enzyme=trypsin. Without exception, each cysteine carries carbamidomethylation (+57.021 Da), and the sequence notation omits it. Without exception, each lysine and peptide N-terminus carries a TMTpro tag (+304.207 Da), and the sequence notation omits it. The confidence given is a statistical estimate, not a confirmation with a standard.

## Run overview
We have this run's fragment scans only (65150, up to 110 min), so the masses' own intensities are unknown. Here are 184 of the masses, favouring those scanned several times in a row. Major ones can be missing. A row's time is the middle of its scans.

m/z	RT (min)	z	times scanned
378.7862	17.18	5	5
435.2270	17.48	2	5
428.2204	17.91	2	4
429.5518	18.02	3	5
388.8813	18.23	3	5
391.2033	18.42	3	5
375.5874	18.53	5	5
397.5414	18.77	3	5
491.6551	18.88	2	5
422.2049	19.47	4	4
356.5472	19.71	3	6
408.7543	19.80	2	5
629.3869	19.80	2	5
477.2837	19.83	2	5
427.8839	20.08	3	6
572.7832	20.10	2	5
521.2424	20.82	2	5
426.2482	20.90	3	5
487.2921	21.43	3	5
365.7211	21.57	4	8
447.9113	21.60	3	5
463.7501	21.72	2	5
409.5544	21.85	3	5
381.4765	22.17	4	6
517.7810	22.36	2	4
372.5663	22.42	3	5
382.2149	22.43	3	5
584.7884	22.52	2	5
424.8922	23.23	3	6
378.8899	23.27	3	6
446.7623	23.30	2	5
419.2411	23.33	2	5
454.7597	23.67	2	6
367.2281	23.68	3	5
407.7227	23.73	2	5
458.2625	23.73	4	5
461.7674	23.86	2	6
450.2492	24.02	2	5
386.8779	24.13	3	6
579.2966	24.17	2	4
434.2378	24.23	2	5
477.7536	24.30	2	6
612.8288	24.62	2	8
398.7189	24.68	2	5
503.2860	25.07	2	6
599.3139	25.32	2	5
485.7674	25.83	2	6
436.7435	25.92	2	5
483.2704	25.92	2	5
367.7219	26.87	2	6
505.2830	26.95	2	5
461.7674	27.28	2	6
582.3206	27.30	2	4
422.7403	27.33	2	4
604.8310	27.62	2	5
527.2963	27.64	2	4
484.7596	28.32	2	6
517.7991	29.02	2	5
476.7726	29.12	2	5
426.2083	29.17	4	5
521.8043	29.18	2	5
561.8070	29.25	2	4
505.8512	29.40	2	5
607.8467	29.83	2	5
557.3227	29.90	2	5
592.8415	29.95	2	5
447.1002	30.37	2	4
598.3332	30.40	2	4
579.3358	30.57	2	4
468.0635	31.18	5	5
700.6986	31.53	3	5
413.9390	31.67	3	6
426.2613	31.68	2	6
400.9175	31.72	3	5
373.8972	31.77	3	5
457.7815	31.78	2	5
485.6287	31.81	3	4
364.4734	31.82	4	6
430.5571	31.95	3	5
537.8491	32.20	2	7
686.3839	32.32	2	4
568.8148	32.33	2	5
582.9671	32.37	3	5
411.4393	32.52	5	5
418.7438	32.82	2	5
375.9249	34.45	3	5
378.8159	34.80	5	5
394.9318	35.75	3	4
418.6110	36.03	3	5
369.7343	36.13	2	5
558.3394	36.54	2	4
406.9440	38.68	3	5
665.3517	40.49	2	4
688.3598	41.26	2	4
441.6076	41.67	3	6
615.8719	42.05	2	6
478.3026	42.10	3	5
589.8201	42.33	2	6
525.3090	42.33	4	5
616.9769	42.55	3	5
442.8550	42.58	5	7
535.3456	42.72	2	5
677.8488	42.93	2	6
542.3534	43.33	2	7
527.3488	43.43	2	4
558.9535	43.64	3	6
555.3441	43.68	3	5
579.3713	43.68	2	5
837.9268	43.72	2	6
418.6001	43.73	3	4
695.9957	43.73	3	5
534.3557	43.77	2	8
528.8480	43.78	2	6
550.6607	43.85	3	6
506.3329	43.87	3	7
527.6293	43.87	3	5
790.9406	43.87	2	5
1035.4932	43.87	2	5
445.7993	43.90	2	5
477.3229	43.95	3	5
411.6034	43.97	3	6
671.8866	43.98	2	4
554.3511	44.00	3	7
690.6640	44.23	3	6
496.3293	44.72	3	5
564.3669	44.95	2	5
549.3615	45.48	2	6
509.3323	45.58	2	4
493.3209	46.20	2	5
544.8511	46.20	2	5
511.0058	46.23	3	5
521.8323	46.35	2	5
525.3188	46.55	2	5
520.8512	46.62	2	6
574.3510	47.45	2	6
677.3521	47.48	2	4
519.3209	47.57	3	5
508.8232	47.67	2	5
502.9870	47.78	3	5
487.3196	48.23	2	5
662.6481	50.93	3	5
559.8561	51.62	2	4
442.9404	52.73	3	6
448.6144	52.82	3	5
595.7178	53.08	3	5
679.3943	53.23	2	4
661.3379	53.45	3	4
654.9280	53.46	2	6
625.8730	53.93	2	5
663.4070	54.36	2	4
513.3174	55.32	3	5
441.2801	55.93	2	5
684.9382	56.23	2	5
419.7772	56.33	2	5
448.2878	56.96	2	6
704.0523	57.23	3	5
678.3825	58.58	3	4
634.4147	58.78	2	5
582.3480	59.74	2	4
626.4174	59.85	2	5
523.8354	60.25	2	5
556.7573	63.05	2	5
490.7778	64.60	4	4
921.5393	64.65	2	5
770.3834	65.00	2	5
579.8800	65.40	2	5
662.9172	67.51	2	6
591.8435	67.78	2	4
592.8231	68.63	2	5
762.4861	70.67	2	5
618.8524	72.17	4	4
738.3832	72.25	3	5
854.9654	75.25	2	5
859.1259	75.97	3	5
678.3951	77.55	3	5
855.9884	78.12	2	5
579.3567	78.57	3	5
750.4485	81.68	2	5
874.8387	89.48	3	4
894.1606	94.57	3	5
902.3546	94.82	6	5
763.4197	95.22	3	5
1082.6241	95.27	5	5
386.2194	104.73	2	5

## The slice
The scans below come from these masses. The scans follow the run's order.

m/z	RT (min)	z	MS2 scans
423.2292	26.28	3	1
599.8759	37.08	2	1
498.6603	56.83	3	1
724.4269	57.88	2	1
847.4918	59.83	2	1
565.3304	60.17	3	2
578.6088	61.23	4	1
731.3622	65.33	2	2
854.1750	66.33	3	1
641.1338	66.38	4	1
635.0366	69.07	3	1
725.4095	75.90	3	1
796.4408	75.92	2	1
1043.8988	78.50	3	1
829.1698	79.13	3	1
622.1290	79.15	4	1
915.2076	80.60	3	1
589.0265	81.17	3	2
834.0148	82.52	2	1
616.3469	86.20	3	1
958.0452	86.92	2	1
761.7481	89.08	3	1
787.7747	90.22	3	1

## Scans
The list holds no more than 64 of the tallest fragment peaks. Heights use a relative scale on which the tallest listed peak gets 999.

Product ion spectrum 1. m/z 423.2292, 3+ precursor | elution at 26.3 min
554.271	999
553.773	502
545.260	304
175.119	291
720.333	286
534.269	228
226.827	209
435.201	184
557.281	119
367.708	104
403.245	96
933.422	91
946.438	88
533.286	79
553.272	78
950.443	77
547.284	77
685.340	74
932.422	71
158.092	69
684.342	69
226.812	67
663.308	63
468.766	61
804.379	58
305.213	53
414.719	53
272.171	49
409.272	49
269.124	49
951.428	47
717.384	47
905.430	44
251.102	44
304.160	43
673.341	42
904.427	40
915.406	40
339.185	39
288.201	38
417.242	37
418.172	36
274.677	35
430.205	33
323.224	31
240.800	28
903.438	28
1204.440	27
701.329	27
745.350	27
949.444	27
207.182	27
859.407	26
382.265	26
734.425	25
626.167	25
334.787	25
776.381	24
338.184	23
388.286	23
Possible identities: {"SRGQ(+0.98)VMER": "high"}
Ion assignments:
175.12: y1
720.33: y6
534.27: y4
435.20: y3
367.71: b4(2+)
547.28: b7(2+)
158.09: y1-17
663.31: y5
305.21: whole tag
717.38: b4-17
304.16: y2
417.24: b5(2+)
418.17: y3-17
274.68: b2(2+)
430.21: y7-17(2+)
859.41: y7-17

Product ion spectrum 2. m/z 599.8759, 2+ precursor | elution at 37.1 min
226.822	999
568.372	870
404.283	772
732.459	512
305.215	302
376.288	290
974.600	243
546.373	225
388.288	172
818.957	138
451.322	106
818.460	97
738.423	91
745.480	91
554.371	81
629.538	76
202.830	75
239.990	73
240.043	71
Possible identities: none found

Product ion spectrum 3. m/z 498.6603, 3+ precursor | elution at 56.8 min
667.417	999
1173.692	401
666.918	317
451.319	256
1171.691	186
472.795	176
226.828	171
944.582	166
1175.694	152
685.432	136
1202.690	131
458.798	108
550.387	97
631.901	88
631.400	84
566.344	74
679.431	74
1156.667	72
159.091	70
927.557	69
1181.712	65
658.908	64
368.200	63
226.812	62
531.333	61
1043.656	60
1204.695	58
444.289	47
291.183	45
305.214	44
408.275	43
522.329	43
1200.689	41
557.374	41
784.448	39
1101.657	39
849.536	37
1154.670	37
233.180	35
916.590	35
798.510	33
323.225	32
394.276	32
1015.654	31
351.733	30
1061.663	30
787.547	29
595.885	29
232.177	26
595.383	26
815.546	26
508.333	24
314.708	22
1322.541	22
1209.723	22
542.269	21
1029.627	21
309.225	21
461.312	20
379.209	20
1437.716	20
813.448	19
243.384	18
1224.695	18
Possible identities: {"RIAGLEVK": "high"}
Ion assignments:
451.32: y1
472.80: b6(2+)
944.58: b6
685.43: b4-17
550.39: y2
679.43: y3
927.56: b6-17
1043.66: b7
305.21: whole tag
408.28: b5(2+)
522.33: b7(2+)
557.37: b2-17
849.54: y5
916.59: a6
798.51: b5-17
323.23: b3(2+)
1015.65: y7-18
351.73: b4(2+)
787.55: a5
815.55: b5
314.71: b3-17(2+)
461.31: b1

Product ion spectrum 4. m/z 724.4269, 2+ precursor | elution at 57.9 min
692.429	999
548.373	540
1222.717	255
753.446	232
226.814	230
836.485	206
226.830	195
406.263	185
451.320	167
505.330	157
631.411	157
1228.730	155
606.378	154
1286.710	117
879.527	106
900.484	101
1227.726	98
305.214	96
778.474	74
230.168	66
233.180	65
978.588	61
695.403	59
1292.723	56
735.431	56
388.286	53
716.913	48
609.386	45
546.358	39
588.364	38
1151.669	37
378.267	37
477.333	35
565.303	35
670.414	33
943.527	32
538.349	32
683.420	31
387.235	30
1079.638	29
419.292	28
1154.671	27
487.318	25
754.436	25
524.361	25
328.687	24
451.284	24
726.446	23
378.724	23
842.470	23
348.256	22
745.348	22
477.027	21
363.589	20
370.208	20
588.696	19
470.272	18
Possible identities: {"TVTFM(+15.99)PK": "high"}
Ion assignments:
692.43: p-64(2+)
548.37: y2
753.45: b4
836.49: b5-64
406.26: b1
451.32: y1
505.33: b2
631.41: y3-64
606.38: b3
879.53: y5-64
900.48: b5
305.21: whole tag
778.47: y4-64
695.40: y3
735.43: b4-18
588.36: b3-18
378.27: a1
477.33: a2
943.53: y5
487.32: b2-18
842.47: y4

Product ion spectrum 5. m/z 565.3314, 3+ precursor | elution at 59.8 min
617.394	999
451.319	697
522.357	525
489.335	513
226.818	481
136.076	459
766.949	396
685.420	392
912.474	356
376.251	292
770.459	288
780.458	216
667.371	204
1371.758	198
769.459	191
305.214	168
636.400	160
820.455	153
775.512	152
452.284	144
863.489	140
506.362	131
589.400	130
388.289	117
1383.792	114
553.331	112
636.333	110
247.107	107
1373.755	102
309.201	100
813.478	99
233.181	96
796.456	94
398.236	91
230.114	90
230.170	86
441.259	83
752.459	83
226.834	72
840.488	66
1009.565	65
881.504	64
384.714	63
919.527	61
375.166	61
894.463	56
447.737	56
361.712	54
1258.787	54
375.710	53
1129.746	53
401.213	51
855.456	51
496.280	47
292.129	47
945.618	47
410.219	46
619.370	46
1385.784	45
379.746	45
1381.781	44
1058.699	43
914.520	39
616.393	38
Possible identities: {"ALQYTQYAK": "high"}
Ion assignments:
617.39: b3
451.32: y1
522.36: y2
489.34: b2
136.08: Y immonium
685.42: y3
376.25: b1
780.46: b4
305.21: whole tag
863.49: b5-18
589.40: a3
813.48: y4
796.46: y4-17
230.11: internal TQ
752.46: a4
1009.57: b6
881.50: b5
292.13: internal QY
914.52: y5

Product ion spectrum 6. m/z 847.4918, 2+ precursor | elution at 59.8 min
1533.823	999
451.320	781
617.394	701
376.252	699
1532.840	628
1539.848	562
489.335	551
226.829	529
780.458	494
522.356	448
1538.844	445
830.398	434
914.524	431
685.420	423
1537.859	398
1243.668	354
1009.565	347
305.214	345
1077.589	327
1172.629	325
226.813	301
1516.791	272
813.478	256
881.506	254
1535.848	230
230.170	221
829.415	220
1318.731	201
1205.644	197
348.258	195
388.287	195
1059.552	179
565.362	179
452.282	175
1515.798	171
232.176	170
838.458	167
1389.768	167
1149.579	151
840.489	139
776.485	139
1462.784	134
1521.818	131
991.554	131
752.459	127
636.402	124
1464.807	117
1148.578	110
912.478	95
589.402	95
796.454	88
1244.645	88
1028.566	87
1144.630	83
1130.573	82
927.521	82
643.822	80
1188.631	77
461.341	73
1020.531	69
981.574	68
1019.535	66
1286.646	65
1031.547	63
Same neutral mass as scan 5, at another charge and at about the same time. The peaks in common include scan 5's b4, b5, b6, y1, y2, y3, y4 and y5.
Possible identities: {"ALQYTQYAK": "high"}
Ion assignments:
451.32: y1
617.39: b3
376.25: b1
489.34: b2
780.46: b4
522.36: y2
914.52: y5
685.42: y3
1243.67: b8
1009.57: b6
305.21: whole tag
1077.59: y6
1172.63: b7
813.48: y4
881.51: b5
1318.73: y8
1205.64: y7
348.26: a1
991.55: b6-18
752.46: a4
589.40: a3
796.45: y4-17
1144.63: a7
1188.63: y7-17
461.34: a2
981.57: a6
Probable second peptide in the scan: FTNTSGFANK/2 at m/z 847.97, with y2 565.36, y3 636.40, y5 840.49, b6 912.48, y6 927.52, y7 1028.57, b8 1130.57

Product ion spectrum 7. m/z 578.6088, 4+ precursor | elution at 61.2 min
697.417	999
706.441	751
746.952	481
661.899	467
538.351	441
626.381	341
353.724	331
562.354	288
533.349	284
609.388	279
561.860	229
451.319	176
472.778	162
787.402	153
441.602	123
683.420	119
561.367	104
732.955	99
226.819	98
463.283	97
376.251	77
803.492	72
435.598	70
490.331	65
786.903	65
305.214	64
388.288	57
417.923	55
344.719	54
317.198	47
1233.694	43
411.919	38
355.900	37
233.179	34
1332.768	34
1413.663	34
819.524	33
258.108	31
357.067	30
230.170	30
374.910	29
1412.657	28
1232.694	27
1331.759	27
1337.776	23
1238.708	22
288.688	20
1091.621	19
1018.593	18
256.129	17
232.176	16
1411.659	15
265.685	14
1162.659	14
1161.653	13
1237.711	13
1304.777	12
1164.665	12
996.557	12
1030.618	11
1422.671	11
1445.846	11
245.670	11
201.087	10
Possible identities: {"ASLGKGEAAVLPASK": "high"}
Ion assignments:
697.42: b9(2+)
706.44: y4
746.95: b10(2+)
661.90: b8(2+)
538.35: y2
626.38: b7(2+)
353.72: y4(2+)
533.35: b5(2+)
609.39: y3
561.86: b6(2+)
451.32: y1
463.28: b2
376.25: b1
803.49: b11(2+)
490.33: internal GK
305.21: whole tag
344.72: y4-18(2+)
819.52: y5
258.11: internal GEA
256.13: internal PAS
1304.78: b8-18
201.09: internal EA

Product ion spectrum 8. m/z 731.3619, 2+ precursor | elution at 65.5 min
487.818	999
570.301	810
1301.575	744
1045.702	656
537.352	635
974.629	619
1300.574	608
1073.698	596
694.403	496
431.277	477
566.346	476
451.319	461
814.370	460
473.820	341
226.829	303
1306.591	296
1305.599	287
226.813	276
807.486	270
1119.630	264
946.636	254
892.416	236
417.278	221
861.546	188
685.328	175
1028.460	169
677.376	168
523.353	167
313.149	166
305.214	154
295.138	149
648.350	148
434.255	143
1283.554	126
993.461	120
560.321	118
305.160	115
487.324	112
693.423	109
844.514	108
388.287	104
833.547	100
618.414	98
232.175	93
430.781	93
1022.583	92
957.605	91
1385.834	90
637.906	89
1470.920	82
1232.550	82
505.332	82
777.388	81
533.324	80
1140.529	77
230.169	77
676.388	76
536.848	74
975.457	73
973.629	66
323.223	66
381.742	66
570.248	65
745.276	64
Possible identities: {"EVDEDTFFR": "high"}
Ion assignments:
570.30: y4
814.37: y6
892.42: b5
685.33: y5
1028.46: y8
305.21: whole tag
648.35: b3
434.26: b1
993.46: b6
305.16: y2-17
505.33: a2
777.39: b4
533.32: b2
1140.53: b7
975.46: b6-18
Probable second peptide in the scan: RVTTVLVPSQLQDK/3 at m/z 731.45, with y1 451.32, y2 566.35, y3 694.40, y4 807.49, b5 861.55, b6 974.63, b7 1073.70, y7 1119.63, b10 1385.83

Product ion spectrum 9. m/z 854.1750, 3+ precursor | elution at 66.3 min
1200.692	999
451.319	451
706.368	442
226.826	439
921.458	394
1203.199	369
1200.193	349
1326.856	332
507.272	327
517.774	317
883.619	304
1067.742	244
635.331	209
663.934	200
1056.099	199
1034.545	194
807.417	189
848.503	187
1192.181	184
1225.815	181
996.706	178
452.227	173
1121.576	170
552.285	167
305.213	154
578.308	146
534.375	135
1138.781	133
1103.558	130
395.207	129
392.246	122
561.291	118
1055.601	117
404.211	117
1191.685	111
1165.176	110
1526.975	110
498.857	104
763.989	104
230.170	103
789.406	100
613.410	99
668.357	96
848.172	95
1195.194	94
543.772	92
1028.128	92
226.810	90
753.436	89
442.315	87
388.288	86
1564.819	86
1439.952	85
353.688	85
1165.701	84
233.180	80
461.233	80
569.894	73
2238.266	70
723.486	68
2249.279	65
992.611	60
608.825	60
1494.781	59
Possible identities: {"SDAGATNLSITSAALKK": "high"}
Ion assignments:
451.32: y1
706.37: b5
921.46: b7
1326.86: y7
507.27: b2
883.62: y2
1067.74: y4
635.33: b4
663.93: y7(2+)
1056.10: b16(2+)+i
1034.55: b8
807.42: b6
848.50: p-17(3+)
1225.82: y6
996.71: y3
1121.58: b9
305.21: whole tag
578.31: b3
534.38: y4(2+)
1138.78: y5
1103.56: b9-18
392.25: b1
1055.60: b16(2+)
1526.98: y9
498.86: y3(2+)
763.99: y9(2+)
789.41: b6-18
613.41: y6(2+)
848.17: p-18(3+)
442.32: y2(2+)
1564.82: b14
1439.95: y8
569.89: y5(2+)

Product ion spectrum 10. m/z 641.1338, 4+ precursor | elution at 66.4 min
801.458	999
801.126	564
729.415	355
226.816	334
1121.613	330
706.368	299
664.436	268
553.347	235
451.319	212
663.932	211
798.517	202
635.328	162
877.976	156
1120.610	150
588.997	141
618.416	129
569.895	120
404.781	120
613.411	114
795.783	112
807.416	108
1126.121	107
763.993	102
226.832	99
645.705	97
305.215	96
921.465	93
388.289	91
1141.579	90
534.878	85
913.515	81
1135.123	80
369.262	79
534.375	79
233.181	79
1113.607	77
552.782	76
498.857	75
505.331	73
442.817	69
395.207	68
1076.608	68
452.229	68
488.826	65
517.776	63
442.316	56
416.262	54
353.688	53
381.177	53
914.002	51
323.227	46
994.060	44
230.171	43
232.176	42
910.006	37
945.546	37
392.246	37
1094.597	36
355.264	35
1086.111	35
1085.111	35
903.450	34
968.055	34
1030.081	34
Possible identities: {"SDAGATNLSITSAALKK selected as M+1": "high"}
Ion assignments:
706.37: b5
664.44: y7(2+)+i
451.32: y1
663.93: y7(2+)
635.33: b4
569.90: y5(2+)
613.41: y6(2+)
807.42: b6
763.99: y9(2+)
305.22: whole tag
921.47: b7
534.88: y4(2+)+i
534.38: y4(2+)
498.86: y3(2+)
442.82: y2(2+)+i
442.32: y2(2+)
392.25: b1
903.45: b7-18

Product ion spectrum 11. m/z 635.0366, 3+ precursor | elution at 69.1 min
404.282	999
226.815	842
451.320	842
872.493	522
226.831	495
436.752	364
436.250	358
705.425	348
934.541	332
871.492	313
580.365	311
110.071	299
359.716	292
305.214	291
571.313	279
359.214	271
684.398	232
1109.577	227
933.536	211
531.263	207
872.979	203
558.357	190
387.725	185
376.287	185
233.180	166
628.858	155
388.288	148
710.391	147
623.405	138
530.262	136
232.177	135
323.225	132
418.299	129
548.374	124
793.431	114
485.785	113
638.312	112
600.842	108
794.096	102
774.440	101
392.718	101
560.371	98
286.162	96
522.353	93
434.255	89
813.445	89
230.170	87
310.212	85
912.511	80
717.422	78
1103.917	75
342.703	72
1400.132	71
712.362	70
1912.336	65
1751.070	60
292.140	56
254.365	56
Possible identities: {"VPGFIDVPGHEK": "high"}
Ion assignments:
404.28: b1
451.32: y1
436.75: y5(2+)+i
436.25: y5(2+)
705.43: b4
871.49: y5
580.37: y2
110.07: H immonium
305.21: whole tag
359.21: y3(2+)
933.54: b6
558.36: b3
387.73: y4(2+)
376.29: a1
530.26: internal PGFID
485.79: y6(2+)
774.44: y4
717.42: y3
292.14: internal PGH

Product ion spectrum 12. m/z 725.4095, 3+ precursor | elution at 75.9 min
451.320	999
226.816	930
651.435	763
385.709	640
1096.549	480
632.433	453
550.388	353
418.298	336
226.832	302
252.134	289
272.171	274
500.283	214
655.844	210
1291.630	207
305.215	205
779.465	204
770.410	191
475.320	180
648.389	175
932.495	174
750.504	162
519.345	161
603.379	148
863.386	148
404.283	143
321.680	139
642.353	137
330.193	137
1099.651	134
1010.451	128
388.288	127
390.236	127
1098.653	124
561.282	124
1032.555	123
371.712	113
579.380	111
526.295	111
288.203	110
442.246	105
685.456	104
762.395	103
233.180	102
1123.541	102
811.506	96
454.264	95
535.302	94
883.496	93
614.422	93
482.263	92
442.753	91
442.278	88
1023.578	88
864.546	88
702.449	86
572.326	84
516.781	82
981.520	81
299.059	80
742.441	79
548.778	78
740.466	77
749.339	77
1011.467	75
Possible identities: {"LTLM(+15.99)SDDLTNVTVK": "high"}
Ion assignments:
451.32: y1
651.44: y3
1096.55: b7
632.43: b3
550.39: y2
418.30: b1
305.22: whole tag
779.47: b4
750.50: y4
519.35: b2
1032.56: b7-64
614.42: b3-18
864.55: y5
981.52: b6

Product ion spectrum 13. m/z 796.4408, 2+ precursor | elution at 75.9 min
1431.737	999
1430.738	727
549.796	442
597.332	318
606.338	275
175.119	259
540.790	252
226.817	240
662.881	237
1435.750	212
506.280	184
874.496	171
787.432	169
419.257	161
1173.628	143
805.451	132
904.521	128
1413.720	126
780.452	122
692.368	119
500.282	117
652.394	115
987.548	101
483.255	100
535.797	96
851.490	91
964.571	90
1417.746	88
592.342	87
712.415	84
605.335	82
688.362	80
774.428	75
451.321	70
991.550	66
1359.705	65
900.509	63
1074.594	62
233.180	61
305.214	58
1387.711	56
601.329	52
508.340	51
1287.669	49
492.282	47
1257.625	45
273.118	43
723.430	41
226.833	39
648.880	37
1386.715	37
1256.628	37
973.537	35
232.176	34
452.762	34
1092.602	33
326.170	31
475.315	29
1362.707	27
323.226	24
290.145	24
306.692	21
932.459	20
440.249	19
Possible identities: {"NWSLVSTPLDR": "high"}
Ion assignments:
175.12: y1
787.43: y7
419.26: b1
1173.63: y10
805.45: b4
904.52: b5
692.37: b3
500.28: y4
987.55: y9
483.26: y4-17
605.34: b2
688.36: y6
991.55: b6
900.51: y8
1074.59: b7-18
305.21: whole tag
601.33: y5
273.12: y2-17
973.54: b6-18
1092.60: b7
326.17: internal PLD
290.15: y2

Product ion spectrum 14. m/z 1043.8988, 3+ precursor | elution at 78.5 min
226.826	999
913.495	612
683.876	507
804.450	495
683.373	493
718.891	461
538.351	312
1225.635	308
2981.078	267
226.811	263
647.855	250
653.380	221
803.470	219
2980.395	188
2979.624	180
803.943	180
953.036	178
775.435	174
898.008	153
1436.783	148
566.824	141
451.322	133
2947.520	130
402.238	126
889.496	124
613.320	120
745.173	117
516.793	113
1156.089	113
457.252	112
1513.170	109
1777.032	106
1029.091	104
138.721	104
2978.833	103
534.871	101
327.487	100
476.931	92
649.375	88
Possible identities: {"RGAVDQTVYAALGLGQPTNPYDSK": "high"}
Ion assignments:
913.50: y5
683.88: b10(2+)+i
683.37: b10(2+)
718.89: b11(2+)
538.35: y2
1225.64: y8
647.86: b9(2+)
653.38: y3
803.47: b5
803.94: b13(2+)
953.04: b16(2+)
775.44: b12(2+)
1436.78: b11
451.32: y1
402.24: b5(2+)
613.32: y8(2+)
516.79: b7(2+)
457.25: y5(2+)

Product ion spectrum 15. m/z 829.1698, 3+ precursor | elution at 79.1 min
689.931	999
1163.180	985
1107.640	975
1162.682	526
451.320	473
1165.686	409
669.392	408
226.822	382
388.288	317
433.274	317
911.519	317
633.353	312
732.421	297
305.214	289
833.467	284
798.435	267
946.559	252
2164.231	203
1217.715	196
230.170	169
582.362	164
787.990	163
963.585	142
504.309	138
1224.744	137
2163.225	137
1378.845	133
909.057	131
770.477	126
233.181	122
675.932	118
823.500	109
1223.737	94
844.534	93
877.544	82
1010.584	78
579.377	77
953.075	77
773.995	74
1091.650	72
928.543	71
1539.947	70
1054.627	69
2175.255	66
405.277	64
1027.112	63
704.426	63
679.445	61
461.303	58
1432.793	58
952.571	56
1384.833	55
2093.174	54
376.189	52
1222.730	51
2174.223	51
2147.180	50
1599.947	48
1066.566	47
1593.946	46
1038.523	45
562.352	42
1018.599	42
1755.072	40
Possible identities: {"QAEVTLKPVLESMK": "high"}
Ion assignments:
689.93: b7(2+)
1107.64: y7
451.32: y1
669.39: y3
433.27: b1
911.52: y5
633.35: b3
732.42: b4
305.21: whole tag
833.47: b5
798.44: y4
946.56: b6
582.36: y2
787.99: b9(2+)
504.31: b2
1378.85: b7
909.06: b11(2+)
770.48: y8(2+)
823.50: p-17(3+)
844.53: b10(2+)
877.54: y10(2+)
1010.58: y6
953.08: b12(2+)+i
928.54: b6-18
1539.95: y8
405.28: a1
1027.11: y13(2+)
704.43: a4
952.57: b12(2+)
1018.60: y13-17(2+)

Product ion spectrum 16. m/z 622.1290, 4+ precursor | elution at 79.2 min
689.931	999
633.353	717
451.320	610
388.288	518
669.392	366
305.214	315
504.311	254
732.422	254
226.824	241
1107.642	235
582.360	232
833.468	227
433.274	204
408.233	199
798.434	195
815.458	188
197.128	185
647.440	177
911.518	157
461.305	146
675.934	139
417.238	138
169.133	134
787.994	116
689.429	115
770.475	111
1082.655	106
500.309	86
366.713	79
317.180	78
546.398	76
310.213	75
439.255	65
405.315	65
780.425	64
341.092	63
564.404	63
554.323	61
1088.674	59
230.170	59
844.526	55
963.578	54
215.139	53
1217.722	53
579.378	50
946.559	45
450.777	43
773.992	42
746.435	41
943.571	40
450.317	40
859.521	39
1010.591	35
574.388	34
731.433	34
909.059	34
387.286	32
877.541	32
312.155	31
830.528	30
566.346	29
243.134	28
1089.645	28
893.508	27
Same neutral mass as scan 15, at another charge and at about the same time. Shared peaks include scan 15's y2, y3, y4, y5, y6, y7, y8(2+) and y10(2+).
Possible identities: {"QAEVTLKPVLESMK": "high"}
Ion assignments:
689.93: b7(2+)
633.35: b3
451.32: y1
669.39: y3
305.21: whole tag
504.31: b2
732.42: b4
1107.64: y7
582.36: y2
833.47: b5
433.27: b1
798.43: y4
815.46: b5-18
197.13: internal PV
647.44: internal TLK
911.52: y5
169.13: internal PV-28
787.99: b9(2+)
770.48: y8(2+)
546.40: internal LK
310.21: internal PVL
439.26: internal PVLE
780.43: y4-18
554.32: y7(2+)
844.53: b10(2+)
215.14: internal TL
946.56: b6
943.57: b12-18(2+)
1010.59: y6
909.06: b11(2+)
877.54: y10(2+)
243.13: internal LE
893.51: y5-18

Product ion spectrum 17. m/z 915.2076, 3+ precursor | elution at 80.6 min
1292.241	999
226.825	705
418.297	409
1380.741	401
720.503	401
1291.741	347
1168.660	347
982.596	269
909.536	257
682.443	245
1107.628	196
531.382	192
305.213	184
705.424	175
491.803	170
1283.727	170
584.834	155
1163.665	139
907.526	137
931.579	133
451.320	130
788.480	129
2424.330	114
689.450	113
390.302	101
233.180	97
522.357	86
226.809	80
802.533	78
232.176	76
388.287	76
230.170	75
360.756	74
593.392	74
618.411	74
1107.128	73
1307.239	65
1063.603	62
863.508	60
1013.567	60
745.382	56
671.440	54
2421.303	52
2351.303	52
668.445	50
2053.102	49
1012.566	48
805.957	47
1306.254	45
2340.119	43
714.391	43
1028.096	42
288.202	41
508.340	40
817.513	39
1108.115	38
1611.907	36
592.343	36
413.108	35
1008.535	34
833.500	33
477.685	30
Possible identities: {"LISALEKPDADFDKLR": "high"}
Ion assignments:
418.30: b1
1380.74: y9
720.50: y3
1168.66: y7
982.60: y5
909.54: p-17(3+)
682.44: b7(2+)
531.38: b2
305.21: whole tag
491.80: y5(2+)
584.83: y7(2+)
1163.67: y15(2+)
931.58: b6
788.48: b9(2+)
689.45: b4
390.30: a1
802.53: b5
360.76: y3(2+)
618.41: b3
1107.13: y14(2+)
1063.60: y13(2+)
671.44: b4-18
1012.57: b13(2+)
1028.10: y12(2+)
288.20: y2
817.51: y4-18

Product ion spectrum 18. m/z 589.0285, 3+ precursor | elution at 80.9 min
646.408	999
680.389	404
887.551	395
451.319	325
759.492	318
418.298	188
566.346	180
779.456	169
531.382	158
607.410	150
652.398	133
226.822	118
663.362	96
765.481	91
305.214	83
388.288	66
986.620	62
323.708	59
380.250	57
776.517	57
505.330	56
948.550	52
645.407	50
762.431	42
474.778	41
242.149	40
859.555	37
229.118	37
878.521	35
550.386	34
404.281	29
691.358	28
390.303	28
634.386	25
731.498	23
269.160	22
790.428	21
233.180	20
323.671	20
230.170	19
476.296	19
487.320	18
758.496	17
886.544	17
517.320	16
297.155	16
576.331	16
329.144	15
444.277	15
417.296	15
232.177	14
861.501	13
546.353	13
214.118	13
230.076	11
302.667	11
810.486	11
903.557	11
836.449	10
Possible identities: {"LIDLQVVNDK": "high"}
Ion assignments:
646.41: b3
680.39: y3
887.55: b5
451.32: y1
759.49: b4
418.30: b1
566.35: y2
779.46: y4
531.38: b2
663.36: y3-17
305.21: whole tag
986.62: b6
762.43: y4-17
242.15: internal LQ
859.56: a5
229.12: internal ID
878.52: y5
390.30: a1
731.50: a4
329.14: internal VND
861.50: y5-17
214.12: internal VN
230.08: internal ND

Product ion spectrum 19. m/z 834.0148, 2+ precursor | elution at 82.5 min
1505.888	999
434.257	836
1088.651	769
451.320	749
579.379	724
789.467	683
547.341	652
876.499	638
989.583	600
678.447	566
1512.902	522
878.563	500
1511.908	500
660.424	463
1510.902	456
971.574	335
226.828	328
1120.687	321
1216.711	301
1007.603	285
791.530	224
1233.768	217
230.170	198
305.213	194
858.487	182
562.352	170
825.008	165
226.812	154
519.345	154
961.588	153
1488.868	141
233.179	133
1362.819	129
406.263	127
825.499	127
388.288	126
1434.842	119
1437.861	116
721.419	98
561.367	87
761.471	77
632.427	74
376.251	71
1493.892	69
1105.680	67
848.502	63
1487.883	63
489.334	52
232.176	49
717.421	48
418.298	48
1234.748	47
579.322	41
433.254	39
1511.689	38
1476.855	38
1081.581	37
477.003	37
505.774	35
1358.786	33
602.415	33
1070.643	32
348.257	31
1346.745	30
Possible identities: {"EILESLVQK": "high"}
Ion assignments:
434.26: b1
1088.65: b7
451.32: y1
579.38: y2
789.47: b4
547.34: b2
876.50: b5
989.58: b6
678.45: y3
878.56: y5
660.42: b3
971.57: b6-18
1120.69: y7
1216.71: b8
1007.60: y6
791.53: y4
1233.77: y8
305.21: whole tag
858.49: b5-18
562.35: y2-17
825.01: p-18(2+)
519.35: a2
961.59: a6
406.26: a1
825.50: p-17(2+)
561.37: y2-18
761.47: a4
632.43: a3
848.50: a5
1070.64: b7-18

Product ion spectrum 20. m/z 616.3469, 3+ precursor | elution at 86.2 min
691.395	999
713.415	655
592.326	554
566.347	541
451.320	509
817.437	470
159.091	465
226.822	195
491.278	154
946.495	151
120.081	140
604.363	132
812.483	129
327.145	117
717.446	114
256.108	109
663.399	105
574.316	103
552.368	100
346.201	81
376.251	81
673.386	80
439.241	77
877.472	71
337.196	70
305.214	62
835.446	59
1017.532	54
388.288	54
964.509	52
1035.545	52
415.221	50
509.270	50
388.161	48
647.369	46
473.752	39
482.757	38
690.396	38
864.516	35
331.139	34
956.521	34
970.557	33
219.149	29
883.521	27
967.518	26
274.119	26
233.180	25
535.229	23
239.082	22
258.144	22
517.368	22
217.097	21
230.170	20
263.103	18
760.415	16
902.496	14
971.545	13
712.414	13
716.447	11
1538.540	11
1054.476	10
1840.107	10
Possible identities: {"ADTVWSAVFDK": "high"}
Ion assignments:
691.40: b4
713.42: y3
592.33: b3
566.35: y2
451.32: y1
159.09: W immonium
491.28: b2
946.50: b6-18
120.08: F immonium
812.48: y4
256.11: internal WS-18
663.40: a4
574.32: b3-18
376.25: b1
673.39: b4-18
877.47: b5
305.21: whole tag
1017.53: b7-18
964.51: b6
1035.55: b7
970.56: y6
883.52: y5
274.12: internal WS
258.14: internal SAV
263.10: internal FD

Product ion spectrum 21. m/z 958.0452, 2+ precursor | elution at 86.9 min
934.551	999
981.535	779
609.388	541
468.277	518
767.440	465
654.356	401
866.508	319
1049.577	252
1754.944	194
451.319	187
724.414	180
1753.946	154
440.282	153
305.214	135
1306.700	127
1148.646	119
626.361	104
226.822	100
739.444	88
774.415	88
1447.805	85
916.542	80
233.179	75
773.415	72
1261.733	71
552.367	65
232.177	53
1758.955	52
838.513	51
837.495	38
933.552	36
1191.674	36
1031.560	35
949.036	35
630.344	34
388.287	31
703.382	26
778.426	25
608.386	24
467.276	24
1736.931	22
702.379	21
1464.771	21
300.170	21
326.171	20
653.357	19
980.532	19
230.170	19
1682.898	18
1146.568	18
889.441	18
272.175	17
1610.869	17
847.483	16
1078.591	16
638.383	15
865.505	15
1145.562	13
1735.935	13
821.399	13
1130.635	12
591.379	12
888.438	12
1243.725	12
Possible identities: {"YWLVDPLDGTK": "high"}
Ion assignments:
934.55: y6
981.54: b5
609.39: y3
468.28: b1
767.44: b3
654.36: b2
866.51: b4
1049.58: y7
451.32: y1
724.41: y4
440.28: a1
305.21: whole tag
1306.70: b8
1148.65: y8
626.36: a2
739.44: a3
1447.81: y10
916.54: y6-18
1261.73: y9
552.37: y2
838.51: a4
837.50: y5
1191.67: b7
1031.56: y7-18
949.04: p-18(2+)
1464.77: b10
300.17: internal WL
326.17: internal DPL
272.18: internal WL-28
1078.59: b6
1130.64: y8-18
591.38: y3-18
1243.73: y9-18

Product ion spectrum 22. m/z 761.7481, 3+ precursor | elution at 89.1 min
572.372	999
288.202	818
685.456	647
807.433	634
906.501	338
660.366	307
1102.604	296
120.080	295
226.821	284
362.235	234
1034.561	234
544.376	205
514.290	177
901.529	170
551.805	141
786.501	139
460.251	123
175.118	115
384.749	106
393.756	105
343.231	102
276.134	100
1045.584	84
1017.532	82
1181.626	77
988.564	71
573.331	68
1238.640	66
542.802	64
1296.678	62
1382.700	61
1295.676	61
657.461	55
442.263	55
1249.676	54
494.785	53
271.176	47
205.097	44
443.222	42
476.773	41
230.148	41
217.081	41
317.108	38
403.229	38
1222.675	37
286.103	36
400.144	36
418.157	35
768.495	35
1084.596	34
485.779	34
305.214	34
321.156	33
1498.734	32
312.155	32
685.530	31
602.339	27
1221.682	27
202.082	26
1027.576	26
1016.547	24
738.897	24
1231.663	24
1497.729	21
Possible identities: {"GPILTDSGGFQVFSLGDIR": "high"}
Ion assignments:
572.37: b3
288.20: y2
685.46: b4
807.43: y7
906.50: y8
660.37: y6
1102.60: b9
120.08: F immonium
362.24: b1
1034.56: y9
544.38: a3
901.53: b6
786.50: b5
460.25: y4
175.12: y1
276.13: internal FQ
1045.58: b8
1017.53: y9-17
1181.63: y10
988.56: b7
573.33: y5
1238.64: y11
1296.68: y12+i
1382.70: y13
1295.68: y12
657.46: a4
1249.68: b10
271.18: y2-17
205.10: internal GF
443.22: y4-17
217.08: internal TD
317.11: internal DSGG
403.23: y3
768.50: b5-18
1084.60: b9-18
305.21: whole tag
1498.73: y14+i
1221.68: a10
202.08: internal SGG
1027.58: b8-18
1016.55: y9-18
1231.66: b10-18
1497.73: y14

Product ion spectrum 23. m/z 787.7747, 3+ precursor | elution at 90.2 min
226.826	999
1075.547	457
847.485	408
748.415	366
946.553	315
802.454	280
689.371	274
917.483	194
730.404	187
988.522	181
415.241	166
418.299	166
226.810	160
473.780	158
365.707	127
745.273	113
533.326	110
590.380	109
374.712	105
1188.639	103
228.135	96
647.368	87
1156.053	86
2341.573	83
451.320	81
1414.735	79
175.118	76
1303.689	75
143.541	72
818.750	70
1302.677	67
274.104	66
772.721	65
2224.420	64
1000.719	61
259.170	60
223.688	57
Possible identities: {"LDNTVVLNISADLPFAQAR": "high"}
Ion assignments:
1075.55: y10
847.49: b5
748.42: b4
946.55: b6
802.45: y7
689.37: y6
917.48: y8
730.40: b4-18
988.52: y9
418.30: b1
533.33: b2
1188.64: y11
228.14: internal LN
647.37: b3
175.12: y1
1303.69: y12+i
1302.68: y12
274.10: internal SAD

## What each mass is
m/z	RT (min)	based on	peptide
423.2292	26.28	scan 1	SRGQ(+0.98)VMER
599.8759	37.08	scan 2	unknown
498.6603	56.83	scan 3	RIAGLEVK
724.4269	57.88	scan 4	TVTFM(+15.99)PK
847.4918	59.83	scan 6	ALQYTQYAK
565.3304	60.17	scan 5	ALQYTQYAK
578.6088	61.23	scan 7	ASLGKGEAAVLPASK
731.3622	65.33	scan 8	EVDEDTFFR
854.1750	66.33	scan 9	SDAGATNLSITSAALKK
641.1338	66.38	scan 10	SDAGATNLSITSAALKK selected as M+1
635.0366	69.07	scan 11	VPGFIDVPGHEK
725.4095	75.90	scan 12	LTLM(+15.99)SDDLTNVTVK
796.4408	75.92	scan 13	NWSLVSTPLDR
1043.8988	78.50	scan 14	RGAVDQTVYAALGLGQPTNPYDSK
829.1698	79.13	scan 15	QAEVTLKPVLESMK
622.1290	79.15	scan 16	QAEVTLKPVLESMK
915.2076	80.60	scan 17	LISALEKPDADFDKLR
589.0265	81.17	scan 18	LIDLQVVNDK
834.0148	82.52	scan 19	EILESLVQK
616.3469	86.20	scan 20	ADTVWSAVFDK
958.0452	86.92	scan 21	YWLVDPLDGTK
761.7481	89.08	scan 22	GPILTDSGGFQVFSLGDIR
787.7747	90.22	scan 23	LDNTVVLNISADLPFAQAR